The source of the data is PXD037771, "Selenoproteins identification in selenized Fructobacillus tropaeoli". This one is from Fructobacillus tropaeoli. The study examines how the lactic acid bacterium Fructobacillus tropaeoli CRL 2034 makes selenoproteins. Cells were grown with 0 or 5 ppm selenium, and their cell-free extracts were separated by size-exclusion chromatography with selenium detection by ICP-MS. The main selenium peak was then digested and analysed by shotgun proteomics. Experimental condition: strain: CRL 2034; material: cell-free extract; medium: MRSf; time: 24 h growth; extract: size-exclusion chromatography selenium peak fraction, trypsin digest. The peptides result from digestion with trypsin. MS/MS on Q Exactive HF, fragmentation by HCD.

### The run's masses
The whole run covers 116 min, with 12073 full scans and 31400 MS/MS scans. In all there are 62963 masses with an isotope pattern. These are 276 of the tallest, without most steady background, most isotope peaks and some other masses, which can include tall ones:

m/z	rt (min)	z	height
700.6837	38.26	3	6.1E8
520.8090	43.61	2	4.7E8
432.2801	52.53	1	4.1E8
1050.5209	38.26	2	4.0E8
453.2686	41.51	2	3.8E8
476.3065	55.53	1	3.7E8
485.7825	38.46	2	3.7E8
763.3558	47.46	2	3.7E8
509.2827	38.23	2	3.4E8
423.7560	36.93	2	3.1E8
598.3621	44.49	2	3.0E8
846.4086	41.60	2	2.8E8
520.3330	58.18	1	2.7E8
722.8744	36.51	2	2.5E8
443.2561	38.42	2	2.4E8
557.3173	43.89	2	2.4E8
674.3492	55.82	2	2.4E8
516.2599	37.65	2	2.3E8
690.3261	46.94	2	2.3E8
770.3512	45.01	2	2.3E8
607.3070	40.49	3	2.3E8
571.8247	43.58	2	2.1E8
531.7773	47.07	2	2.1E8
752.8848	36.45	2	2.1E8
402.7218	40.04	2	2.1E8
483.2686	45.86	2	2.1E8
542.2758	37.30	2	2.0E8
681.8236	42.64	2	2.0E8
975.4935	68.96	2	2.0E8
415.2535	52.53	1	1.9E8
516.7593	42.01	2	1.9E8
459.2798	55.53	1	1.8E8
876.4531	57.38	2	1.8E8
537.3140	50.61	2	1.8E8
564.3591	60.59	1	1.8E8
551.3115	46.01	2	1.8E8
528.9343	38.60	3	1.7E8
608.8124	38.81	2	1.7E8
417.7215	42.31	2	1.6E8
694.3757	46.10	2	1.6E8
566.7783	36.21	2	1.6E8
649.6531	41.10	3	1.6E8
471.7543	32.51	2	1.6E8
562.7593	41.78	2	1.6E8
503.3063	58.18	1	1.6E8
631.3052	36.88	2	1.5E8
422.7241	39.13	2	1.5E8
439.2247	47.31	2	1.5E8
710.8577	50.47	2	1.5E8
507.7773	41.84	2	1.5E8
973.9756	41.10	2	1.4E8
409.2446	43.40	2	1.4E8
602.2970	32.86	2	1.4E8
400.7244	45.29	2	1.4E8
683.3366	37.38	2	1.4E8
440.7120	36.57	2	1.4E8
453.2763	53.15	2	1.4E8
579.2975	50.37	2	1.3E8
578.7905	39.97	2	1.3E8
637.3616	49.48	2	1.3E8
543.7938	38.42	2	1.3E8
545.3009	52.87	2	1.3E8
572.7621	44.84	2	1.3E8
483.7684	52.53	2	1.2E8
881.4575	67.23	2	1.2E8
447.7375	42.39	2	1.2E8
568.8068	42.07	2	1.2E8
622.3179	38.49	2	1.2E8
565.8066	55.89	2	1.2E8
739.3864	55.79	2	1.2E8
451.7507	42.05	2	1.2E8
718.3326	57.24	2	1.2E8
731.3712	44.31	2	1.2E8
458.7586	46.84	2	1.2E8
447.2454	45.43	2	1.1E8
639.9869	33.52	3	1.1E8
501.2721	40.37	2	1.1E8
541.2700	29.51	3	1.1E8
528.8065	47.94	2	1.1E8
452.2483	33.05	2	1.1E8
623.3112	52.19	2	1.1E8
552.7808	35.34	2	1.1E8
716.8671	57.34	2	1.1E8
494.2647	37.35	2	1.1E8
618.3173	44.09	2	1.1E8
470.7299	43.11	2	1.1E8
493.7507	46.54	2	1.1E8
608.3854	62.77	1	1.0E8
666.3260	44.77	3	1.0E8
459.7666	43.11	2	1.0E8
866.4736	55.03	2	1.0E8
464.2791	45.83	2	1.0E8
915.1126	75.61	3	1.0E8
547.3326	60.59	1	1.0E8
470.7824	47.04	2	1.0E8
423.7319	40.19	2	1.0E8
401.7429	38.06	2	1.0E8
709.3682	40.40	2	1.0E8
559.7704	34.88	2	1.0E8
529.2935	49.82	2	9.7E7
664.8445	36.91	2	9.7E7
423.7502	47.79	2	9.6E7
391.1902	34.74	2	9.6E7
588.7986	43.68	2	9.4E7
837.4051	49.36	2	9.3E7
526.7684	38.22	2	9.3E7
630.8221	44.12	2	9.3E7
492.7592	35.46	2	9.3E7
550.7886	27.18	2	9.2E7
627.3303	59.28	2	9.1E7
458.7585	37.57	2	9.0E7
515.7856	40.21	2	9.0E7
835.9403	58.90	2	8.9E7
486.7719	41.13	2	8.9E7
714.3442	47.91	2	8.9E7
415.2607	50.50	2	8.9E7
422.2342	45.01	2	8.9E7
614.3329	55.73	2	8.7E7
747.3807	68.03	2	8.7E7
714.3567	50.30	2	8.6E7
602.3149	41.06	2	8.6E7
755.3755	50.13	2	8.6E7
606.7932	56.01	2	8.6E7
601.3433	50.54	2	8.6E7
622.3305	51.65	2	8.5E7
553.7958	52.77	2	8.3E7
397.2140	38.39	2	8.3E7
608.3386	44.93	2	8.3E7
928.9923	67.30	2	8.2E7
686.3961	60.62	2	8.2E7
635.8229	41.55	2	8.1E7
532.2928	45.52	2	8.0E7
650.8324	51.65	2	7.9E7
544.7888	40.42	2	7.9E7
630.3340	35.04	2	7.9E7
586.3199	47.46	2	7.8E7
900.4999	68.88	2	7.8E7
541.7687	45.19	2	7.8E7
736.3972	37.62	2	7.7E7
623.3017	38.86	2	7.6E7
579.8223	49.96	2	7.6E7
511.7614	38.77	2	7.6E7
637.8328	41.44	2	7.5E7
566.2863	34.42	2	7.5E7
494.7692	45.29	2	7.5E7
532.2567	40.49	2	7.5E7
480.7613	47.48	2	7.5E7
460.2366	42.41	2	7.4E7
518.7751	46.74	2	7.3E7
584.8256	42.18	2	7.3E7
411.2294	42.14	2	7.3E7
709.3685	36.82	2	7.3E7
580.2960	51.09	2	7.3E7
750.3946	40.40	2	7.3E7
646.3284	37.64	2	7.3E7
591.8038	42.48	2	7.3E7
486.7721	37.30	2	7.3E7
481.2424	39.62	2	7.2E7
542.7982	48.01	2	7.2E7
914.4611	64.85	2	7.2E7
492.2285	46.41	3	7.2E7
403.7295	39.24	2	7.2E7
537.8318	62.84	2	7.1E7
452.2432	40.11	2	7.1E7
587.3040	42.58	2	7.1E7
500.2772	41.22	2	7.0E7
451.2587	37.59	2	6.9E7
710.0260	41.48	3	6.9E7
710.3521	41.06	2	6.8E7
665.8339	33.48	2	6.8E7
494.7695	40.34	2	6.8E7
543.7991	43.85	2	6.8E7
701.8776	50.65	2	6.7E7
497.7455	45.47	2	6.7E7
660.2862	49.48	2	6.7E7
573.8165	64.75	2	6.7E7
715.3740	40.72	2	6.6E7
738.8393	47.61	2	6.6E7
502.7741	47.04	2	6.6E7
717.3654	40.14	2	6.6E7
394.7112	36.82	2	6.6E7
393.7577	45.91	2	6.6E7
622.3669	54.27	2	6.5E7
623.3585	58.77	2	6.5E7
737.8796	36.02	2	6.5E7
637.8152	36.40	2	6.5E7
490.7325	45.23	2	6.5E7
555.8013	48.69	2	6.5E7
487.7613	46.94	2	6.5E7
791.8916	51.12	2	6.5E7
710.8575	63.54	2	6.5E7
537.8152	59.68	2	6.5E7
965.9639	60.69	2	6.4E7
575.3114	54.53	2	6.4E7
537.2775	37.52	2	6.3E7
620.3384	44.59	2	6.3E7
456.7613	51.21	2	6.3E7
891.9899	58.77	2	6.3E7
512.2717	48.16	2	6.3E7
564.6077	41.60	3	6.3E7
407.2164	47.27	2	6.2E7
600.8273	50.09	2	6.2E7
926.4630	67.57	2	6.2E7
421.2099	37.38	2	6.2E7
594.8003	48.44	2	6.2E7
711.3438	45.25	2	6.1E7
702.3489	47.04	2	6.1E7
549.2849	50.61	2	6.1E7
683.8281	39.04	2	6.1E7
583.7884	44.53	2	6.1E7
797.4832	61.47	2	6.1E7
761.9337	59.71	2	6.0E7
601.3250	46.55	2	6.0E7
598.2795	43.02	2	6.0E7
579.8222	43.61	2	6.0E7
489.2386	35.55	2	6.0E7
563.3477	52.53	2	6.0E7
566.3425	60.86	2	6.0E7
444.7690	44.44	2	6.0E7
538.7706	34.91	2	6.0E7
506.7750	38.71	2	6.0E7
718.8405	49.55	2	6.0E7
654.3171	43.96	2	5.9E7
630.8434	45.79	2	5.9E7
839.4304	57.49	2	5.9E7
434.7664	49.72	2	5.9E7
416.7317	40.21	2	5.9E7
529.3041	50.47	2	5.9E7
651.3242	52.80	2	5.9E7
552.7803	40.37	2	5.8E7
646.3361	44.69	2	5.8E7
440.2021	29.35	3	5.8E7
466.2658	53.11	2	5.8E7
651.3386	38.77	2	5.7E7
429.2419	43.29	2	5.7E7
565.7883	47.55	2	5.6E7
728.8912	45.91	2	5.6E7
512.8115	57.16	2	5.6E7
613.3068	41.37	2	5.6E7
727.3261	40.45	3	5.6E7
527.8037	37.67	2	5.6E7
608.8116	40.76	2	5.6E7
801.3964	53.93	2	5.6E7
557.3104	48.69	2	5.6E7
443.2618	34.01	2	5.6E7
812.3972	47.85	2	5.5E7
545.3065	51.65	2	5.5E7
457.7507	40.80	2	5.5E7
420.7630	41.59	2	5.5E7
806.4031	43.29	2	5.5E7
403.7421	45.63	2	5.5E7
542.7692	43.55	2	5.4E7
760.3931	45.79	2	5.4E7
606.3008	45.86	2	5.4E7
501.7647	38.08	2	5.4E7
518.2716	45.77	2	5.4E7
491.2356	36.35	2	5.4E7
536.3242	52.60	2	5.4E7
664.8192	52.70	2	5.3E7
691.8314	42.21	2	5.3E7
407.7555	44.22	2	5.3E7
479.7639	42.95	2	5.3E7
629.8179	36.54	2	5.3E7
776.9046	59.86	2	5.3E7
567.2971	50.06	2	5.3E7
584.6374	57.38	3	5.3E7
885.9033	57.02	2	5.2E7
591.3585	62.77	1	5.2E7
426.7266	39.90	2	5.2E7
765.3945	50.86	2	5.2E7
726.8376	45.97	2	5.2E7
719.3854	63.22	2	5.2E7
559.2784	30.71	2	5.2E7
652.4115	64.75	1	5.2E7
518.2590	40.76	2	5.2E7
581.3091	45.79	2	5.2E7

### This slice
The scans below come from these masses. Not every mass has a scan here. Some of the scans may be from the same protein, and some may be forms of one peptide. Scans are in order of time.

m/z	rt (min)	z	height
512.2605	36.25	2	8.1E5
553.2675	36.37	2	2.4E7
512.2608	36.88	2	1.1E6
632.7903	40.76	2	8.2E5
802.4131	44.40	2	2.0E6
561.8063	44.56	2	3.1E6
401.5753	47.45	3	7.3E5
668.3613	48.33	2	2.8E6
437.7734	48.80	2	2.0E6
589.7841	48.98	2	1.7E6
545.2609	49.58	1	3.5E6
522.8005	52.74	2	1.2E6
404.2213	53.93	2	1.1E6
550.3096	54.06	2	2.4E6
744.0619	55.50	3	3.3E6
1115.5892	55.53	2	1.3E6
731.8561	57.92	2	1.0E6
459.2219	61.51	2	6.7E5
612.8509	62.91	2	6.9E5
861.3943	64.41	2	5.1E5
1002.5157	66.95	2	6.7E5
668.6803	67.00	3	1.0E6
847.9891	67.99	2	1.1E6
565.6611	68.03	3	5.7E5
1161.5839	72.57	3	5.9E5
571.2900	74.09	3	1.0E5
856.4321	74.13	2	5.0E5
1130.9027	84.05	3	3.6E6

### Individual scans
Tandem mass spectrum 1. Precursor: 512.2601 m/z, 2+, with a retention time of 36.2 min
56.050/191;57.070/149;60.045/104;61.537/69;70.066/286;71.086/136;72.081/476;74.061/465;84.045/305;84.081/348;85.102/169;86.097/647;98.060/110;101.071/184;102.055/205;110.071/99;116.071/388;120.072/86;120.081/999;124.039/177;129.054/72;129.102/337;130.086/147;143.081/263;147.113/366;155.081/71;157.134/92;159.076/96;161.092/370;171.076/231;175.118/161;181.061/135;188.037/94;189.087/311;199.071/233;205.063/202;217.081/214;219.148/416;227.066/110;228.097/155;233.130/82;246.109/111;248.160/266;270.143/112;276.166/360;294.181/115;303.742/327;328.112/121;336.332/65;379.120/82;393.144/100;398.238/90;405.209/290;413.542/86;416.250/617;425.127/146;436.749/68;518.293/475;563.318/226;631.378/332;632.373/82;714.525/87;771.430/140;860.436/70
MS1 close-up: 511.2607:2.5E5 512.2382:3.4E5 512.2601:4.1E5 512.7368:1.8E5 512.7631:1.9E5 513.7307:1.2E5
First choice: STGM(ox)IIETR
Probability: 99%
Protein: Teichoic acid D-alanyltransferase (R53137_KAKDMLNK_00775, A0ABM9MU38)
Peak annotations:
  175.118 y1
  276.166 y2
  405.209 y3
  518.293 y4
  631.378 y5
  189.087 b2
  246.109 b3
  393.144 b4
  171.076 b2-H2O
  228.097 b3-H2O
  60.045 a1
  161.092 a2
  74.061 imm. T
  84.045 imm. E-H2O
  86.097 imm. L/I
  102.055 imm. E

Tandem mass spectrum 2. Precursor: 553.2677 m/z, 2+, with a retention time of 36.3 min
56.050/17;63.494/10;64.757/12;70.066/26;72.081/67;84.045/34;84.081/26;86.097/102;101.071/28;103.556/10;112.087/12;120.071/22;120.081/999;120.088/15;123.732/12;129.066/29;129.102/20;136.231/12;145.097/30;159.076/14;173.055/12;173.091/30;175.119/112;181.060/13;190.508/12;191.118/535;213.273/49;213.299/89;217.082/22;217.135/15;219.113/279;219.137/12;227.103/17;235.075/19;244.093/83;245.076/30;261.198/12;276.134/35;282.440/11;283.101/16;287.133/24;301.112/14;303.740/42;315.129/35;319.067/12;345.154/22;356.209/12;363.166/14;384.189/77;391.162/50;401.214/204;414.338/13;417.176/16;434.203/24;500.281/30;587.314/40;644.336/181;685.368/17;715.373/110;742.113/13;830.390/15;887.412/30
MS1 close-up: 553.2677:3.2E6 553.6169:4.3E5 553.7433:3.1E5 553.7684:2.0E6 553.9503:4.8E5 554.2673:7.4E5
First choice: FAGDAGSVPER
Probability: 99%
Protein: Teichoic acid D-alanyltransferase (R53137_KAKDMLNK_00775, A0ABM9MU38)
Peak annotations:
  175.119 y1
  401.214 y3
  500.281 y4
  587.314 y5
  644.336 y6
  715.373 y7
  219.113 b2
  276.134 b3
  391.162 b4
  287.133 y2-NH3
  384.189 y3-NH3
  191.118 a2
  363.166 a4
  101.071 internal AG-CO
  129.066 internal AG
  173.055 internal GD
  227.103 internal PE
  244.093 internal AGD
  301.112 internal GDAG
  315.129 internal AGDA
  70.066 imm. P
  72.081 imm. V
  84.045 imm. E-H2O
  112.087 imm. R-NH3
  120.081 imm. F

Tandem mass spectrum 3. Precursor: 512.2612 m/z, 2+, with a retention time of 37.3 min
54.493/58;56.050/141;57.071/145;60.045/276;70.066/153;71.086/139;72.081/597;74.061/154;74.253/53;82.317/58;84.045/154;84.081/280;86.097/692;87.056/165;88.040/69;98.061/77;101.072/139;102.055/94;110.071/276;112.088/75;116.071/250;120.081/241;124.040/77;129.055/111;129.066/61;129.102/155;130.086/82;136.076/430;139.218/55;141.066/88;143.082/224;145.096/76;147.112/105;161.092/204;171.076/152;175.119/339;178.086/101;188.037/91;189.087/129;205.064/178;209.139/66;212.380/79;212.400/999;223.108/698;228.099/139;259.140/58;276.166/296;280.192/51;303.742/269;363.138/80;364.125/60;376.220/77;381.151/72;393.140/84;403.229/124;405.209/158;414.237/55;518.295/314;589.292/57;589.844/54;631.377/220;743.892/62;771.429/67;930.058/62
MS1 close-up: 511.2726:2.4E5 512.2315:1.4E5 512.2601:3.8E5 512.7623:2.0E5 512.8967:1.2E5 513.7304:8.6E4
Same precursor as scan 1. Shared peaks include that scan's b2, b4, y1, y2, y3, y4 and y5.
First choice: STGM(ox)IIETR
Probability: 99%
Protein: Teichoic acid D-alanyltransferase (R53137_KAKDMLNK_00775, A0ABM9MU38)
Peak annotations:
  175.119 y1
  276.166 y2
  405.209 y3
  518.295 y4
  631.377 y5
  189.087 b2
  393.140 b4
  259.140 y2-NH3
  171.076 b2-H2O
  228.099 b3-H2O
  60.045 a1
  161.092 a2
  74.061 imm. T
  84.045 imm. E-H2O
  86.097 imm. L/I
  102.055 imm. E
  112.088 imm. R-NH3

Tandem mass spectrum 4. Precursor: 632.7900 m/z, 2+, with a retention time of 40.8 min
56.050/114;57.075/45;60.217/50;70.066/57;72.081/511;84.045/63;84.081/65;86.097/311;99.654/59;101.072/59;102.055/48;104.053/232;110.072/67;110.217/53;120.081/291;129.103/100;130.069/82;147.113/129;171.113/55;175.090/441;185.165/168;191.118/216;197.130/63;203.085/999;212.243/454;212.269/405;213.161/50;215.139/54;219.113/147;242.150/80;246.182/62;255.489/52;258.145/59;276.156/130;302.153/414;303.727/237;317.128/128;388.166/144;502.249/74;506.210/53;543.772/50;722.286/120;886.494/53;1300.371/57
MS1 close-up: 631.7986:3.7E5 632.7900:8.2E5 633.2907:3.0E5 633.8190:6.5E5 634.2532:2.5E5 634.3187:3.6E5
First choice: MAVLQTDDDEK
Probability: 99%
Protein: Elongation factor 4 (lepA, A0A3F3HCZ3)
Peak annotations:
  147.113 y1
  276.156 y2
  506.210 y4
  722.286 y6
  203.085 b2
  302.153 b3
  129.103 y1-H2O
  258.145 y2-H2O
  175.090 a2
  171.113 internal AV
  185.165 internal VL-CO
  213.161 internal VL
  242.150 internal LQ
  72.081 imm. V
  84.045 imm. E-H2O
  84.081 imm. K-NH3
  86.097 imm. L/I
  101.072 imm. Q
  102.055 imm. E
  104.053 imm. M

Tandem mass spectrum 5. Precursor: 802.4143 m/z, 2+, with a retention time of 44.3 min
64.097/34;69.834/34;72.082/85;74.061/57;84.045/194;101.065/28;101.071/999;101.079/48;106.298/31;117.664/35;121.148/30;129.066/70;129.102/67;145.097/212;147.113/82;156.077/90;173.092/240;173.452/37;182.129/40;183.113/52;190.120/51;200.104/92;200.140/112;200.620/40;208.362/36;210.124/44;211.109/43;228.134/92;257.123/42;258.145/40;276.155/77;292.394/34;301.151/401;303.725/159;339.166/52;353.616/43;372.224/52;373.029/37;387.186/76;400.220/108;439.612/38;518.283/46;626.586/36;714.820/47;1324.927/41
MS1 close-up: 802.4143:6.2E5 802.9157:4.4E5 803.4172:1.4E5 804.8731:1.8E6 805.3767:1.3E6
First choice: TAQVQSEQTLLEEK
Probability: 90%
Protein: Endonuclease MutS2 (mutS2, A0A3F3H1U5)
Peak annotations:
  147.113 y1
  276.155 y2
  518.283 y4
  173.092 b2
  301.151 b3
  400.220 b4
  129.102 y1-H2O
  258.145 y2-H2O
  387.186 y3-H2O
  74.061 a1
  145.097 a2
  372.224 a4
  72.082 imm. V
  84.045 imm. E-H2O
  101.071 imm. Q

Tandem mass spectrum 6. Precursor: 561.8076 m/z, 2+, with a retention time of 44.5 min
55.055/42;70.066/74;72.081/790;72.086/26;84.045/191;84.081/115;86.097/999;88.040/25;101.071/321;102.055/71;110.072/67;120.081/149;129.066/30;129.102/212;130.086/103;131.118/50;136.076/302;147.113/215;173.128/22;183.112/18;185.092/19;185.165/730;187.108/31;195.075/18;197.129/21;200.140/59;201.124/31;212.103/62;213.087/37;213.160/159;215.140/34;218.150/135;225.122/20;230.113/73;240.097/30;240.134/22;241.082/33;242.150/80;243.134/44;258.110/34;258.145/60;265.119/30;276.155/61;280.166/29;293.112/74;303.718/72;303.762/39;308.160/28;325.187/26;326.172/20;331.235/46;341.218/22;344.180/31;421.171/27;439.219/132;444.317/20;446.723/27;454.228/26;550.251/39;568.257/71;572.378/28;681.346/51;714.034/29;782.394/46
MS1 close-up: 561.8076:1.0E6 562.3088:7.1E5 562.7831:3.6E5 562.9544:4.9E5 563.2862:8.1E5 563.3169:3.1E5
First choice: VLQTLEYEK
Probability: 99%
Protein: Endonuclease MutS2 (mutS2, A0A3F3H1U5)
Peak annotations:
  147.113 y1
  276.155 y2
  439.219 y3
  568.257 y4
  681.346 y5
  782.394 y6
  213.160 b2
  341.218 b3
  129.102 y1-H2O
  130.086 y1-NH3
  258.145 y2-H2O
  550.251 y4-H2O
  446.723 y7-H2O++
  185.165 a2
  197.129 internal TL-H2O
  212.103 internal QT-H2O
  215.140 internal TL
  225.122 internal LE-H2O
  230.113 internal QT
  242.150 internal LQ
  243.134 internal LE
  265.119 internal EY-CO
  293.112 internal EY
  326.172 internal TLE-H2O
  344.180 internal TLE
  72.081 imm. V
  84.045 imm. E-H2O
  84.081 imm. K-NH3
  86.097 imm. L/I
  101.071 imm. Q
  102.055 imm. E
  136.076 imm. Y

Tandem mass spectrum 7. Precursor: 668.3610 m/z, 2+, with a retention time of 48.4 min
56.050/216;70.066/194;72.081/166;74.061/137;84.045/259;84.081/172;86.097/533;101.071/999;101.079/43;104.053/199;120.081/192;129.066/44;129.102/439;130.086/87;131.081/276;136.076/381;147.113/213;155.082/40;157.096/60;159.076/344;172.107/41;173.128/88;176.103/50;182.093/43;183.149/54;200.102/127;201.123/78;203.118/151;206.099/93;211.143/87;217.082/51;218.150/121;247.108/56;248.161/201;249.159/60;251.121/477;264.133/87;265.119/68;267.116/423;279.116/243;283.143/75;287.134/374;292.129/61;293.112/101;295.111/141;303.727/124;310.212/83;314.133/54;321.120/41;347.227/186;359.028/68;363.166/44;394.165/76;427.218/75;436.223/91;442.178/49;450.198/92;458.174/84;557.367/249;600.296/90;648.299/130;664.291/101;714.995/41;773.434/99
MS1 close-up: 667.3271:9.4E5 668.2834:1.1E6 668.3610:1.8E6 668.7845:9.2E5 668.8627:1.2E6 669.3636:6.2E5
First choice: SAQYLSEPIVTK
Probability: 99%
Protein: Endonuclease MutS2 (mutS2, A0A3F3H1U5)
Peak annotations:
  147.113 y1
  248.161 y2
  347.227 y3
  557.367 y5
  773.434 y7
  159.076 b2
  287.134 b3
  450.198 b4
  129.102 y1-H2O
  130.086 y1-NH3
  131.081 a2
  310.212 internal PIV
  314.133 internal SEP
  363.166 internal AQY
  427.218 internal LSEP
  70.066 imm. P
  72.081 imm. V
  74.061 imm. T
  84.045 imm. E-H2O
  84.081 imm. K-NH3
  86.097 imm. L/I
  101.071 imm. Q
  136.076 imm. Y

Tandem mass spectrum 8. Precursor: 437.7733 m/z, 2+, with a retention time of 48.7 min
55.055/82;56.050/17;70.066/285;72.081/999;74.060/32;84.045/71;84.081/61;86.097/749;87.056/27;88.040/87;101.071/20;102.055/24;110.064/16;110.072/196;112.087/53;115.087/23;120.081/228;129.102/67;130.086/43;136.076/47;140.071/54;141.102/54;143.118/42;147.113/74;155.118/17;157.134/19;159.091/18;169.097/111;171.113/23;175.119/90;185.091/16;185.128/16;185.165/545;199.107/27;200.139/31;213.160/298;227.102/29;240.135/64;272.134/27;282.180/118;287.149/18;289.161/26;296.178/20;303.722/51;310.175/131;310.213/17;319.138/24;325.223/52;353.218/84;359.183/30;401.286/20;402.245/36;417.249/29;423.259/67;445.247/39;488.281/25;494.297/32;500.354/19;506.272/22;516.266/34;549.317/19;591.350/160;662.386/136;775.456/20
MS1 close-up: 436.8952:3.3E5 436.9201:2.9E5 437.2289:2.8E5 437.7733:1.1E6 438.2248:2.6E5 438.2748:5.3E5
First choice: VLAPALYK
Probability: 99%
Protein: Glycerol uptake facilitator or related aquaporin (Major Intrinsic protein Family) (GlpF) (FTRO_0100050, A0A3F3H5D7)
Peak annotations:
  147.113 y1
  310.175 y2
  423.259 y3
  494.297 y4
  591.350 y5
  296.178 y5++
  662.386 y6
  213.160 b2
  129.102 y1-H2O
  130.086 y1-NH3
  185.165 a2
  141.102 internal AP-CO
  157.134 internal LA-CO
  169.097 internal AP
  185.128 internal LA
  240.135 internal APA
  282.180 internal LAP
  353.218 internal LAPA
  70.066 imm. P
  72.081 imm. V
  84.081 imm. K-NH3
  86.097 imm. L/I
  136.076 imm. Y

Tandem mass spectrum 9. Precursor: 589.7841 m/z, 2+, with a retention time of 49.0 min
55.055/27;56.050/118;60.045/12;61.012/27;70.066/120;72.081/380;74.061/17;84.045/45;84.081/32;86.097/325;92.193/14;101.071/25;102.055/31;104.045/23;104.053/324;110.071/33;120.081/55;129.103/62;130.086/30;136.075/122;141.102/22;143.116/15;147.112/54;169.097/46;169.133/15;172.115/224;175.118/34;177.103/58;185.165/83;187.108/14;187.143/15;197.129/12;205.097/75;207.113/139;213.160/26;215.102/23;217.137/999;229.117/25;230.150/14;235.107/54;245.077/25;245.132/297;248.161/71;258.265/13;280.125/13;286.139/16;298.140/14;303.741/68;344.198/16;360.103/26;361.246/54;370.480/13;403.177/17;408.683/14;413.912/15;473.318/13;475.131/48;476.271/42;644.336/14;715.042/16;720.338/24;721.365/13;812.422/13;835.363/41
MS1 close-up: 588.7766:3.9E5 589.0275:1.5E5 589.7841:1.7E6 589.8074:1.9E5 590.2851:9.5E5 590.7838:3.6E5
First choice: MLVDEDDLTK
Probability: 99%
Protein: Endonuclease MutS2 (mutS2, A0A3F3H1U5)
Peak annotations:
  147.112 y1
  248.161 y2
  361.246 y3
  476.271 y4
  720.338 y6
  835.363 y7
  245.132 b2
  344.198 b3
  129.103 y1-H2O
  130.086 y1-NH3
  230.150 y2-H2O
  217.137 a2
  185.165 internal LV-CO
  187.108 internal VD-CO
  213.160 internal LV
  215.102 internal VD
  229.117 internal DL
  245.077 internal DE
  360.103 internal DED
  475.131 internal DEDD
  72.081 imm. V
  74.061 imm. T
  84.045 imm. E-H2O
  84.081 imm. K-NH3
  86.097 imm. L/I
  102.055 imm. E
  104.053 imm. M

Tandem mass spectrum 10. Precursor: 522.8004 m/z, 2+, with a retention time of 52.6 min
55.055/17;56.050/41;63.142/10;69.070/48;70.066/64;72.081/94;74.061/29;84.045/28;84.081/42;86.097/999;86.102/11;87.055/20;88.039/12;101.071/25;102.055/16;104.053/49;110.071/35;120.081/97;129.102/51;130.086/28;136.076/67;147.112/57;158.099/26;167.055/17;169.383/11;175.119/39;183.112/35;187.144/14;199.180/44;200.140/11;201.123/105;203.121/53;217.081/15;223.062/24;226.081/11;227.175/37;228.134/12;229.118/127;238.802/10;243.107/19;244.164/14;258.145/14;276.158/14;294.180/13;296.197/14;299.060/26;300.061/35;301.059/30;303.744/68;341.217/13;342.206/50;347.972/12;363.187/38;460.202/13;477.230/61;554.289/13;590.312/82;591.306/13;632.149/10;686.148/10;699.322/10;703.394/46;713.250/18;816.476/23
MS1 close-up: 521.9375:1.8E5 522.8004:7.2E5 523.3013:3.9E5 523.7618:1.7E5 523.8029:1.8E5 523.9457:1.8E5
First choice: IDILLNSEK
Probability: 99%
Protein: Elongation factor 4 (lepA, A0A3F3HCZ3)
Peak annotations:
  147.112 y1
  276.158 y2
  363.187 y3
  477.230 y4
  590.312 y5
  703.394 y6
  816.476 y7
  229.118 b2
  342.206 b3
  129.102 y1-H2O
  130.086 y1-NH3
  258.145 y2-H2O
  460.202 y4-NH3
  201.123 a2
  199.180 internal IL-CO
  200.140 internal LN-CO
  217.081 internal SE
  227.175 internal IL
  228.134 internal LN
  341.217 internal LLN
  84.045 imm. E-H2O
  84.081 imm. K-NH3
  86.097 imm. L/I
  87.055 imm. N
  88.039 imm. D
  102.055 imm. E

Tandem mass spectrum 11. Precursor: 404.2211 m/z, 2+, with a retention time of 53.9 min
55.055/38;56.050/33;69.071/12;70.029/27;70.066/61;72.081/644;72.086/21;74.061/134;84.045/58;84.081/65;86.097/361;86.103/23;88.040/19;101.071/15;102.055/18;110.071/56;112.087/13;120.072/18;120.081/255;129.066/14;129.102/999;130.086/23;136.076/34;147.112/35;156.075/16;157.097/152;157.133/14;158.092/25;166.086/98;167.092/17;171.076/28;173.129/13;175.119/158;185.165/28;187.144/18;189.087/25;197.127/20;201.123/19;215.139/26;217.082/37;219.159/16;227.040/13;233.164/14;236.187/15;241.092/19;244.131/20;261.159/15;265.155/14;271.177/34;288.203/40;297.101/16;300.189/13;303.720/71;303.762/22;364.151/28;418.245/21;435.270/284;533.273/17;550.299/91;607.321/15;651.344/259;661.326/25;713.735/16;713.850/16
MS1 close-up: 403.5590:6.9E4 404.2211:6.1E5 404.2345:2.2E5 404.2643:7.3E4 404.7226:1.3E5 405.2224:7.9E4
First choice: GVTDFLR
Probability: 99%
Protein: Endonuclease MutS2 (mutS2, A0A3F3H1U5)
Peak annotations:
  175.119 y1
  288.203 y2
  435.270 y3
  550.299 y4
  651.344 y5
  157.097 b2
  158.092 y1-NH3
  271.177 y2-NH3
  418.245 y3-NH3
  533.273 y4-NH3
  129.102 a2
  173.129 internal VT-CO
  189.087 internal TD-CO
  201.123 internal VT
  217.082 internal TD
  233.164 internal FL-CO
  261.159 internal FL
  364.151 internal TDF
  72.081 imm. V
  74.061 imm. T
  86.097 imm. L/I
  88.040 imm. D
  112.087 imm. R-NH3
  120.081 imm. F

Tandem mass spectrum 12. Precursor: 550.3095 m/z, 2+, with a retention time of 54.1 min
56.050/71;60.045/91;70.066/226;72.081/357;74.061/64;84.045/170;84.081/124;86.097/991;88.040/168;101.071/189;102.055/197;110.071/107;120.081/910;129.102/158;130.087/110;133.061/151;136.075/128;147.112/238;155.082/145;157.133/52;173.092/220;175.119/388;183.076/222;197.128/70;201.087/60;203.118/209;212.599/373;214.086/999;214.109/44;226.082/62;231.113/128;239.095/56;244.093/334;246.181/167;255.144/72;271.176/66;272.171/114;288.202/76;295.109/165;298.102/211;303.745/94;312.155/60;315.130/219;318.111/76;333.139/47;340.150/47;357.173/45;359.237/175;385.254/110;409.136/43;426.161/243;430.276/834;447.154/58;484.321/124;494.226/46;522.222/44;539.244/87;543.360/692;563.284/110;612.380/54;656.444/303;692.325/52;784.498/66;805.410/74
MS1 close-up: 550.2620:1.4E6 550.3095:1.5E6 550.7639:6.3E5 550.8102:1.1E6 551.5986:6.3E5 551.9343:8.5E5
First choice: EADQLIAAIR
Probability: 99%
Protein: Endonuclease MutS2 (mutS2, A0A3F3H1U5)
Peak annotations:
  175.119 y1
  288.202 y2
  359.237 y3
  430.276 y4
  543.360 y5
  656.444 y6
  784.498 y7
  201.087 b2
  271.176 y2-NH3
  183.076 b2-H2O
  298.102 b3-H2O
  426.161 b4-H2O
  539.244 b5-H2O
  102.055 a1
  173.092 a2
  315.130 internal ADQ
  357.173 internal DQL
  84.045 imm. E-H2O
  86.097 imm. L/I
  88.040 imm. D
  101.071 imm. Q

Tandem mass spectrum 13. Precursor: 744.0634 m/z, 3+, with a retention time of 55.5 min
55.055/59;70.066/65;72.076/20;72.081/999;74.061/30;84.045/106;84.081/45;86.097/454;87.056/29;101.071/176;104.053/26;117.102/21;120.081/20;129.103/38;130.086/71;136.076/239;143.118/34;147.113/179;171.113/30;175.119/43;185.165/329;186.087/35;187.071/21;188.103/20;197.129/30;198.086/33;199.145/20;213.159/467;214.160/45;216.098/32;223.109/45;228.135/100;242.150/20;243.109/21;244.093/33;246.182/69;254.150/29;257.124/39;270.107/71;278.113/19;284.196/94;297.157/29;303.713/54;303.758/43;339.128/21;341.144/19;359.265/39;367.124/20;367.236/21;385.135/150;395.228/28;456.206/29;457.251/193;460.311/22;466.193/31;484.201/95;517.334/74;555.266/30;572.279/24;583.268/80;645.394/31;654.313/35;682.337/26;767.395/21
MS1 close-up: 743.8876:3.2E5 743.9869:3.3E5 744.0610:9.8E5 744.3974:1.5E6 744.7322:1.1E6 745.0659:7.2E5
First choice: VLAPGDDVVVQSYNQQGTLVK
Probability: 90%
Protein: Endonuclease MutS2 (mutS2, A0A3F3H1U5)
Peak annotations:
  147.113 y1
  74.061 y1++
  246.182 y2
  359.265 y3
  460.311 y4
  517.334 y5
  645.394 y6
  213.159 b2
  284.196 b3
  767.395 b8
  129.103 y1-H2O
  130.086 y1-NH3
  185.165 a2
  186.087 internal QG
  188.103 internal QS-CO
  198.086 internal QS-H2O
  199.145 internal VV
  216.098 internal QS
  228.135 internal VQ
  243.109 internal NQ
  257.124 internal QQ
  270.107 internal PGD
  278.113 internal YN
  341.144 internal APGD
  385.135 internal PGDD
  484.201 internal PGDDV
  583.268 internal PGDDVV
  70.066 imm. P
  72.081 imm. V
  84.045 imm. Q-NH3
  84.081 imm. K-NH3
  86.097 imm. L/I
  87.056 imm. N
  101.071 imm. Q
  136.076 imm. Y

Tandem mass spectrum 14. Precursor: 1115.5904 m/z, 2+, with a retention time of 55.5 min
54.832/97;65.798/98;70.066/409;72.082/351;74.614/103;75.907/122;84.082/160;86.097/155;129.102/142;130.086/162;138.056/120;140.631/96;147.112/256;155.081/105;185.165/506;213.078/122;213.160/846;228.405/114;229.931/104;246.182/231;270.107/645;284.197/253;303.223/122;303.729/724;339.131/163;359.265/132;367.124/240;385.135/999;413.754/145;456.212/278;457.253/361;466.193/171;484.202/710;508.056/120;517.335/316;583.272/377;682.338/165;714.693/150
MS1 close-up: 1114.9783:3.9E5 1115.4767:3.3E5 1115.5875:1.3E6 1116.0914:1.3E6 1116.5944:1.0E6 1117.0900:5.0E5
Same neutral mass as scan 13, at another charge and at about the same time. The peaks in common include scan 13's b2, b3, y1, y2, y3 and y5.
First choice: VLAPGDDVVVQSYNQQGTLVK
Probability: 90%
Protein: Endonuclease MutS2 (mutS2, A0A3F3H1U5)
Peak annotations:
  147.112 y1
  246.182 y2
  359.265 y3
  517.335 y5
  213.160 b2
  284.197 b3
  129.102 y1-H2O
  130.086 y1-NH3
  185.165 a2
  270.107 internal PGD
  385.135 internal PGDD
  484.202 internal PGDDV
  583.272 internal PGDDVV
  70.066 imm. P
  72.082 imm. V
  84.082 imm. K-NH3
  86.097 imm. L/I

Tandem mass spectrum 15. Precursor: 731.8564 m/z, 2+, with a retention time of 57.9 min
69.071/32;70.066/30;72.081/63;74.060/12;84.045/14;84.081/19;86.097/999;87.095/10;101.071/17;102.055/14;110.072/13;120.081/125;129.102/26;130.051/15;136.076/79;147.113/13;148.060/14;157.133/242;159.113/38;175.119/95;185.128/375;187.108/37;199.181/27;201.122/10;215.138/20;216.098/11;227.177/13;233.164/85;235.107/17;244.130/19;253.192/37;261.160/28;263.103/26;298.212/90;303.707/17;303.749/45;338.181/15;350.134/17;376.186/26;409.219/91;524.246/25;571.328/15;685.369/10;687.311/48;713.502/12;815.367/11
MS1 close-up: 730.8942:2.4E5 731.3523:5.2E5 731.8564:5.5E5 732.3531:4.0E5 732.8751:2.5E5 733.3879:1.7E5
First choice: ALIFDSQYDAYR isolated at M+1
Probability: 99%
Protein: Elongation factor 4 (lepA, A0A3F3HCZ3)
Peak annotations:
  175.119 y1
  338.181 y2
  409.219 y3
  524.246 y4
  687.311 y5
  815.367 y6
  185.128 b2
  298.212 b3
  157.133 a2
  199.181 internal LI-CO
  216.098 internal SQ
  227.177 internal LI
  233.164 internal IF-CO
  235.107 internal AY
  261.160 internal IF
  263.103 internal FD
  350.134 internal FDS
  376.186 internal IFD
  84.045 imm. Q-NH3
  86.097 imm. L/I
  101.071 imm. Q
  120.081 imm. F
  136.076 imm. Y

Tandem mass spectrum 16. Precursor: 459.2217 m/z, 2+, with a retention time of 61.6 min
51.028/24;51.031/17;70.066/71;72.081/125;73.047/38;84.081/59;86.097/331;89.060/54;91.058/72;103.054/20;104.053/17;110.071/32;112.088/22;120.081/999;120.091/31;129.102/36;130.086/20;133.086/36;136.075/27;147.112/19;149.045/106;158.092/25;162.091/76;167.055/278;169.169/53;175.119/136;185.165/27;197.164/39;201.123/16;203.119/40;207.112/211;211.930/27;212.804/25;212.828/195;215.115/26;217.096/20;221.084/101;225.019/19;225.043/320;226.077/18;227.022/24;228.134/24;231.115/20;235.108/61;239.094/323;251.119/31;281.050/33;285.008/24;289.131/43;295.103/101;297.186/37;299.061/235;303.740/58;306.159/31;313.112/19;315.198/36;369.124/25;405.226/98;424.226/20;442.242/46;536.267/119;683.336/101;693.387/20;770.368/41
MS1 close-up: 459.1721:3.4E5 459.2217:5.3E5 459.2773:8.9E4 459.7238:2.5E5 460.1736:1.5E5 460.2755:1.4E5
First choice: FSFMVMR
Probability: 99%
Protein: Teichoic acid D-alanyltransferase (R53137_KAKDMLNK_00775, A0ABM9MU38)
Peak annotations:
  175.119 y1
  306.159 y2
  405.226 y3
  536.267 y4
  683.336 y5
  770.368 y6
  235.108 b2
  158.092 y1-NH3
  289.131 y2-NH3
  217.096 b2-H2O
  207.112 a2
  72.081 imm. V
  104.053 imm. M
  112.088 imm. R-NH3
  120.081 imm. F

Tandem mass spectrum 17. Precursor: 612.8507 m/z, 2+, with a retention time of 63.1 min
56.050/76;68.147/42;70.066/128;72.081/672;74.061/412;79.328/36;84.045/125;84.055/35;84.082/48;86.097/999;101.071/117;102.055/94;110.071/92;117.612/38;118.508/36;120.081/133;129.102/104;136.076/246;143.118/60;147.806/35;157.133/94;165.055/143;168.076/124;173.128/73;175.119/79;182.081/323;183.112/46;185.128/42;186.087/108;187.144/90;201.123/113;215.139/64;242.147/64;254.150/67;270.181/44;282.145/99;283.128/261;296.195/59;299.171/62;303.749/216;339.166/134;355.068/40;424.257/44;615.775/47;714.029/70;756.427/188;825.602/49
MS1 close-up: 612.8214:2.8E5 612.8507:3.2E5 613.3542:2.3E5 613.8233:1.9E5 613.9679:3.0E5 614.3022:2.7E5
First choice: QGIGIPELLER
Probability: 90%
Protein: Elongation factor 4 (lepA, A0A3F3HCZ3)
Peak annotations:
  175.119 y1
  756.427 y6
  186.087 b2
  299.171 b3
  168.076 b2-H2O
  282.145 b3-NH3
  339.166 b4-NH3
  101.071 a1
  70.066 imm. P
  84.045 imm. E-H2O
  86.097 imm. L/I
  102.055 imm. E

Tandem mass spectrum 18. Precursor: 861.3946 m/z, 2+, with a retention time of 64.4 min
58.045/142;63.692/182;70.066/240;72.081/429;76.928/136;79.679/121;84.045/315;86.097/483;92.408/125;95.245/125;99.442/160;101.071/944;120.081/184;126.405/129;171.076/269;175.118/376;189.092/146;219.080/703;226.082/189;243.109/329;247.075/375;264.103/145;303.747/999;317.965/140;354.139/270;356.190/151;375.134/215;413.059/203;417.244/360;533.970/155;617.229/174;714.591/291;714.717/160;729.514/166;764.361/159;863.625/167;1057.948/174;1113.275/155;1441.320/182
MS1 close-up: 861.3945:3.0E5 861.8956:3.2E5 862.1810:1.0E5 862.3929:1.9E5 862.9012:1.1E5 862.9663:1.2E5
First choice: DMQNQLLDTMDLER
Probability: 90%
Protein: Elongation factor 4 (lepA, A0A3F3HCZ3)
Peak annotations:
  175.118 y1
  417.244 y3
  764.361 y6
  247.075 b2
  375.134 b3
  617.229 b5
  219.080 a2
  356.190 internal NQL
  84.045 imm. E-H2O
  86.097 imm. L/I
  101.071 imm. Q

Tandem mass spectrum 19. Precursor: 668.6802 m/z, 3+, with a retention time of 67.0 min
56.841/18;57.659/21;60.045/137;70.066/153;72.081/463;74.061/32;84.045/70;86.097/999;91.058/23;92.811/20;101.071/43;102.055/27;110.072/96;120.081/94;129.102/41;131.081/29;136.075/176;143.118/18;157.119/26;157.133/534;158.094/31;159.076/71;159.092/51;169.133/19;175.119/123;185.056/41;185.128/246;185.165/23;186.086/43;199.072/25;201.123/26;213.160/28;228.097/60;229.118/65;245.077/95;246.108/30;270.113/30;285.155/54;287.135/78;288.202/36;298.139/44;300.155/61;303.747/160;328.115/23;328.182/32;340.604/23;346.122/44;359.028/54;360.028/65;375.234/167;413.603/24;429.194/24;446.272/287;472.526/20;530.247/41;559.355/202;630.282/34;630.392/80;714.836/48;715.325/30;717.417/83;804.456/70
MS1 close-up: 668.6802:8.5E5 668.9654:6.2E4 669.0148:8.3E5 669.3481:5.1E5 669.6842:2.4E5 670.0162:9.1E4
First choice: AIDETGQVLDSASSALASLR
Probability: 99%
Protein: Endonuclease MutS2 (mutS2, A0A3F3H1U5)
Peak annotations:
  175.119 y1
  288.202 y2
  375.234 y3
  446.272 y4
  559.355 y5
  630.392 y6
  717.417 y7
  804.456 y8
  185.128 b2
  300.155 b3
  429.194 b4
  530.247 b5
  715.325 b7
  158.094 y1-NH3
  157.133 a2
  131.081 internal TG-CO
  159.076 internal TG
  185.165 internal VL-CO
  186.086 internal GQ
  201.123 internal SL
  213.160 internal VL
  228.097 internal SAS-H2O
  229.118 internal ID
  245.077 internal DE
  246.108 internal SAS
  285.155 internal GQV
  287.135 internal TGQ
  328.115 internal DET-H2O
  346.122 internal DET
  60.045 imm. S
  72.081 imm. V
  74.061 imm. T
  84.045 imm. E-H2O
  86.097 imm. L/I
  101.071 imm. Q
  102.055 imm. E

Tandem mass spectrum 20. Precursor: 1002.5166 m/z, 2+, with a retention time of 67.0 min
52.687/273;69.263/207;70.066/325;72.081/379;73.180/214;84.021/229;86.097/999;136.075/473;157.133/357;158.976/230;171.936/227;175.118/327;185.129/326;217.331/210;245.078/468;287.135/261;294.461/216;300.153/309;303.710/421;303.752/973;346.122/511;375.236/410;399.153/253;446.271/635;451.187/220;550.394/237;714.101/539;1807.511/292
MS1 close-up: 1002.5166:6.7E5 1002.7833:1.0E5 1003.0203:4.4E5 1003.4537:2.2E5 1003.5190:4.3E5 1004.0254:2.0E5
The same neutral mass as scan 19, at another charge and at about the same time. Recurring here: scan 19's b2, b3, y1, y3 and y4.
First choice: AIDETGQVLDSASSALASLR
Probability: 90%
Protein: Endonuclease MutS2 (mutS2, A0A3F3H1U5)
Peak annotations:
  175.118 y1
  375.236 y3
  446.271 y4
  185.129 b2
  300.153 b3
  157.133 a2
  287.135 internal TGQ
  346.122 internal DET
  72.081 imm. V
  86.097 imm. L/I

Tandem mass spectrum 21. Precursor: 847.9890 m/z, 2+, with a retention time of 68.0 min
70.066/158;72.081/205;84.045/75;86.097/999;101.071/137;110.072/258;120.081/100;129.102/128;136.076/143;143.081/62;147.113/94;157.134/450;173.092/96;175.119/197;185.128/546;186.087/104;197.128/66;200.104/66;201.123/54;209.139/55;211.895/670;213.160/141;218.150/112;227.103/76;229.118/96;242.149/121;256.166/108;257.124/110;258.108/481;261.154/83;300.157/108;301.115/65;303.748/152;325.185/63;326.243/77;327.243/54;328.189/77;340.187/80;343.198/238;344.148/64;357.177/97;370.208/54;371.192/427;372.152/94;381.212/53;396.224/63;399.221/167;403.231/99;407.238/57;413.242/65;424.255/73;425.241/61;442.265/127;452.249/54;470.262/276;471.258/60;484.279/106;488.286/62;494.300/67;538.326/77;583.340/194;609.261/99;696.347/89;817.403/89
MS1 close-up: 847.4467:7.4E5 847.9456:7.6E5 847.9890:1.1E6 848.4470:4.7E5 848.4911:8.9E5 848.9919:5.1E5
First choice: AADLVLLPELTAQVNK
Probability: 99%
Protein: Endonuclease MutS2 (mutS2, A0A3F3H1U5)
Peak annotations:
  147.113 y1
  261.154 y2
  488.286 y4
  143.081 b2
  258.108 b3
  371.192 b4
  470.262 b5
  583.340 b6
  129.102 y1-H2O
  343.198 y3-NH3
  471.258 y4-NH3
  452.249 b5-H2O
  442.265 a5
  300.157 internal ADL
  326.243 internal LVL
  340.187 internal LPE
  399.221 internal ADLV
  70.066 imm. P
  72.081 imm. V
  84.045 imm. E-H2O
  86.097 imm. L/I
  101.071 imm. Q

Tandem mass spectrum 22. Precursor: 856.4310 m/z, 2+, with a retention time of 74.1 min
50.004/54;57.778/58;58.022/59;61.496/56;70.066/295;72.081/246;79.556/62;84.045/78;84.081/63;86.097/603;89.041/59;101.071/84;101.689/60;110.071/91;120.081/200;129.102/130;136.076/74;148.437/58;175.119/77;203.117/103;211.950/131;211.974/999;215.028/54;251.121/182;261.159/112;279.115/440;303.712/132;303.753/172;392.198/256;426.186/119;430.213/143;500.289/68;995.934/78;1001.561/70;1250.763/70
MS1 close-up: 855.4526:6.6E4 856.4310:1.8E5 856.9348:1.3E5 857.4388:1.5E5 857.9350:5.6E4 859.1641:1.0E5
First choice: FMLFMPTLSSGPIDR
Probability: 90%
Protein: Teichoic acid D-alanyltransferase (R53137_KAKDMLNK_00775, A0ABM9MU38)
Peak annotations:
  175.119 y1
  500.289 y4
  279.115 b2
  392.198 b3
  251.121 a2
  70.066 imm. P
  86.097 imm. L/I
  120.081 imm. F

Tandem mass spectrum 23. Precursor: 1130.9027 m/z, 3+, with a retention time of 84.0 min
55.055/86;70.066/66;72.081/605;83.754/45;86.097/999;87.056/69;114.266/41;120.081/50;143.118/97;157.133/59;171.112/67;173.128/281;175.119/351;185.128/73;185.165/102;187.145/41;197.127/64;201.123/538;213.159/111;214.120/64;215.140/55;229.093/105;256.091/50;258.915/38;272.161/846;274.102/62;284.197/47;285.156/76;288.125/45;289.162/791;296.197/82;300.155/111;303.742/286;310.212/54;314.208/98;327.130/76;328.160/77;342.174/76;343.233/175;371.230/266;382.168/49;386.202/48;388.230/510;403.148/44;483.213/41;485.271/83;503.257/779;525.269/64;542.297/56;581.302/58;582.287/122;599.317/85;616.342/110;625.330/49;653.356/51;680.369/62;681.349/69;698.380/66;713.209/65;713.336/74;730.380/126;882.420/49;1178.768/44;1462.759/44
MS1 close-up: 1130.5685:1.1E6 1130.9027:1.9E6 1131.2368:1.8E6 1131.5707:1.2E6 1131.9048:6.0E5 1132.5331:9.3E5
First choice: SLAVNGGVAEFSNNLLTVIADSAETADNIDVNR isolated at M+1
Probability: 85%
Close rivals: anything else (15%)
Protein: ATP synthase epsilon chain (atpC, A0A3F3H4Q2)
Peak annotations:
  175.119 y1
  289.162 y2
  388.230 y3
  503.257 y4
  616.342 y5
  730.380 y6
  201.123 b2
  272.161 b3
  371.230 b4
  485.271 b5
  542.297 b6
  599.317 b7
  698.380 b8
  525.269 b6-NH3
  581.302 b7-H2O
  582.287 b7-NH3
  680.369 b8-H2O
  681.349 b8-NH3
  173.128 a2
  343.233 a4
  143.118 internal AV-CO
  157.133 internal LA-CO
  171.112 internal AV
  185.128 internal LA
  185.165 internal VI-CO
  187.145 internal LT-CO
  197.127 internal LT-H2O
  213.159 internal VI
  214.120 internal VN
  215.140 internal LT
  229.093 internal NN
  256.091 internal ADS-H2O
  274.102 internal ADS
  284.197 internal LAV
  285.156 internal AVN
  296.197 internal LTV-H2O
  300.155 internal VAE
  314.208 internal LTV
  328.160 internal VNGG
  403.148 internal DSAE
  72.081 imm. V
  86.097 imm. L/I
  87.056 imm. N
  120.081 imm. F

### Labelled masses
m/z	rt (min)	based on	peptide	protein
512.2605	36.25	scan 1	STGM(ox)IIETR	Teichoic acid D-alanyltransferase (A0ABM9MU38)
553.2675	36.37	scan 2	FAGDAGSVPER	Teichoic acid D-alanyltransferase (A0ABM9MU38)
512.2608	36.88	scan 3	STGM(ox)IIETR	Teichoic acid D-alanyltransferase (A0ABM9MU38)
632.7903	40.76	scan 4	MAVLQTDDDEK	lepA
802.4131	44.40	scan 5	TAQVQSEQTLLEEK	mutS2
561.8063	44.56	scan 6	VLQTLEYEK	mutS2
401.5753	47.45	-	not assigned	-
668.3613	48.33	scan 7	SAQYLSEPIVTK	mutS2
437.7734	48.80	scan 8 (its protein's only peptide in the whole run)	VLAPALYK	Glycerol uptake facilitator or related aquaporin (Major Intrinsic protein Family) (GlpF) (A0A3F3H5D7) (rests on one peptide)
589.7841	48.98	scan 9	MLVDEDDLTK	mutS2
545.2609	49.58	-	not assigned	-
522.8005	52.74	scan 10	IDILLNSEK	lepA
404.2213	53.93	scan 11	GVTDFLR	mutS2
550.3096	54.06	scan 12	EADQLIAAIR	mutS2
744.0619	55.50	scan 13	VLAPGDDVVVQSYNQQGTLVK	mutS2
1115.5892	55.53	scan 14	VLAPGDDVVVQSYNQQGTLVK	mutS2
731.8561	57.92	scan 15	ALIFDSQYDAYR isolated at M+1	lepA
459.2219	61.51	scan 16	FSFMVMR	Teichoic acid D-alanyltransferase (A0ABM9MU38)
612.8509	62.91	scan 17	QGIGIPELLER	lepA
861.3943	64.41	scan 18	DMQNQLLDTMDLER	lepA
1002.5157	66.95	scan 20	AIDETGQVLDSASSALASLR	mutS2
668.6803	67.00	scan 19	AIDETGQVLDSASSALASLR	mutS2
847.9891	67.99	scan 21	AADLVLLPELTAQVNK	mutS2
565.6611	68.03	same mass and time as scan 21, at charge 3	AADLVLLPELTAQVNK	mutS2
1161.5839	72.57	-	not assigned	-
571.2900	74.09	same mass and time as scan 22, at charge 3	FMLFMPTLSSGPIDR	Teichoic acid D-alanyltransferase (A0ABM9MU38)
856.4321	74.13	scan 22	FMLFMPTLSSGPIDR	Teichoic acid D-alanyltransferase (A0ABM9MU38)
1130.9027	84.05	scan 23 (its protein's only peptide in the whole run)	SLAVNGGVAEFSNNLLTVIADSAETADNIDVNR isolated at M+1	atpC (rests on one peptide)

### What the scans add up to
- Scans 1, 2, 3, 16 and 22: 4 peptides of Teichoic acid D-alanyltransferase (R53137_KAKDMLNK_00775, A0ABM9MU38). These scans cover residues 129-137, 152-166, 170-180 and 301-307 of its 403 residues.
- Scans 4, 10, 15, 17 and 18: 5 peptides of Elongation factor 4 (lepA, A0A3F3HCZ3). These scans cover residues 47-60, 177-187, 205-216, 496-504 and 602-612 of its 617 residues.
- Scans 5, 6, 7, 9, 11, 12, 13, 14, 19, 20 and 21: 9 peptides of Endonuclease MutS2 (mutS2, A0A3F3H1U5). These scans cover residues 5-13, 125-160, 182-193, 545-558, 587-596, 643-663, 679-688 and 767-773 of its 799 residues.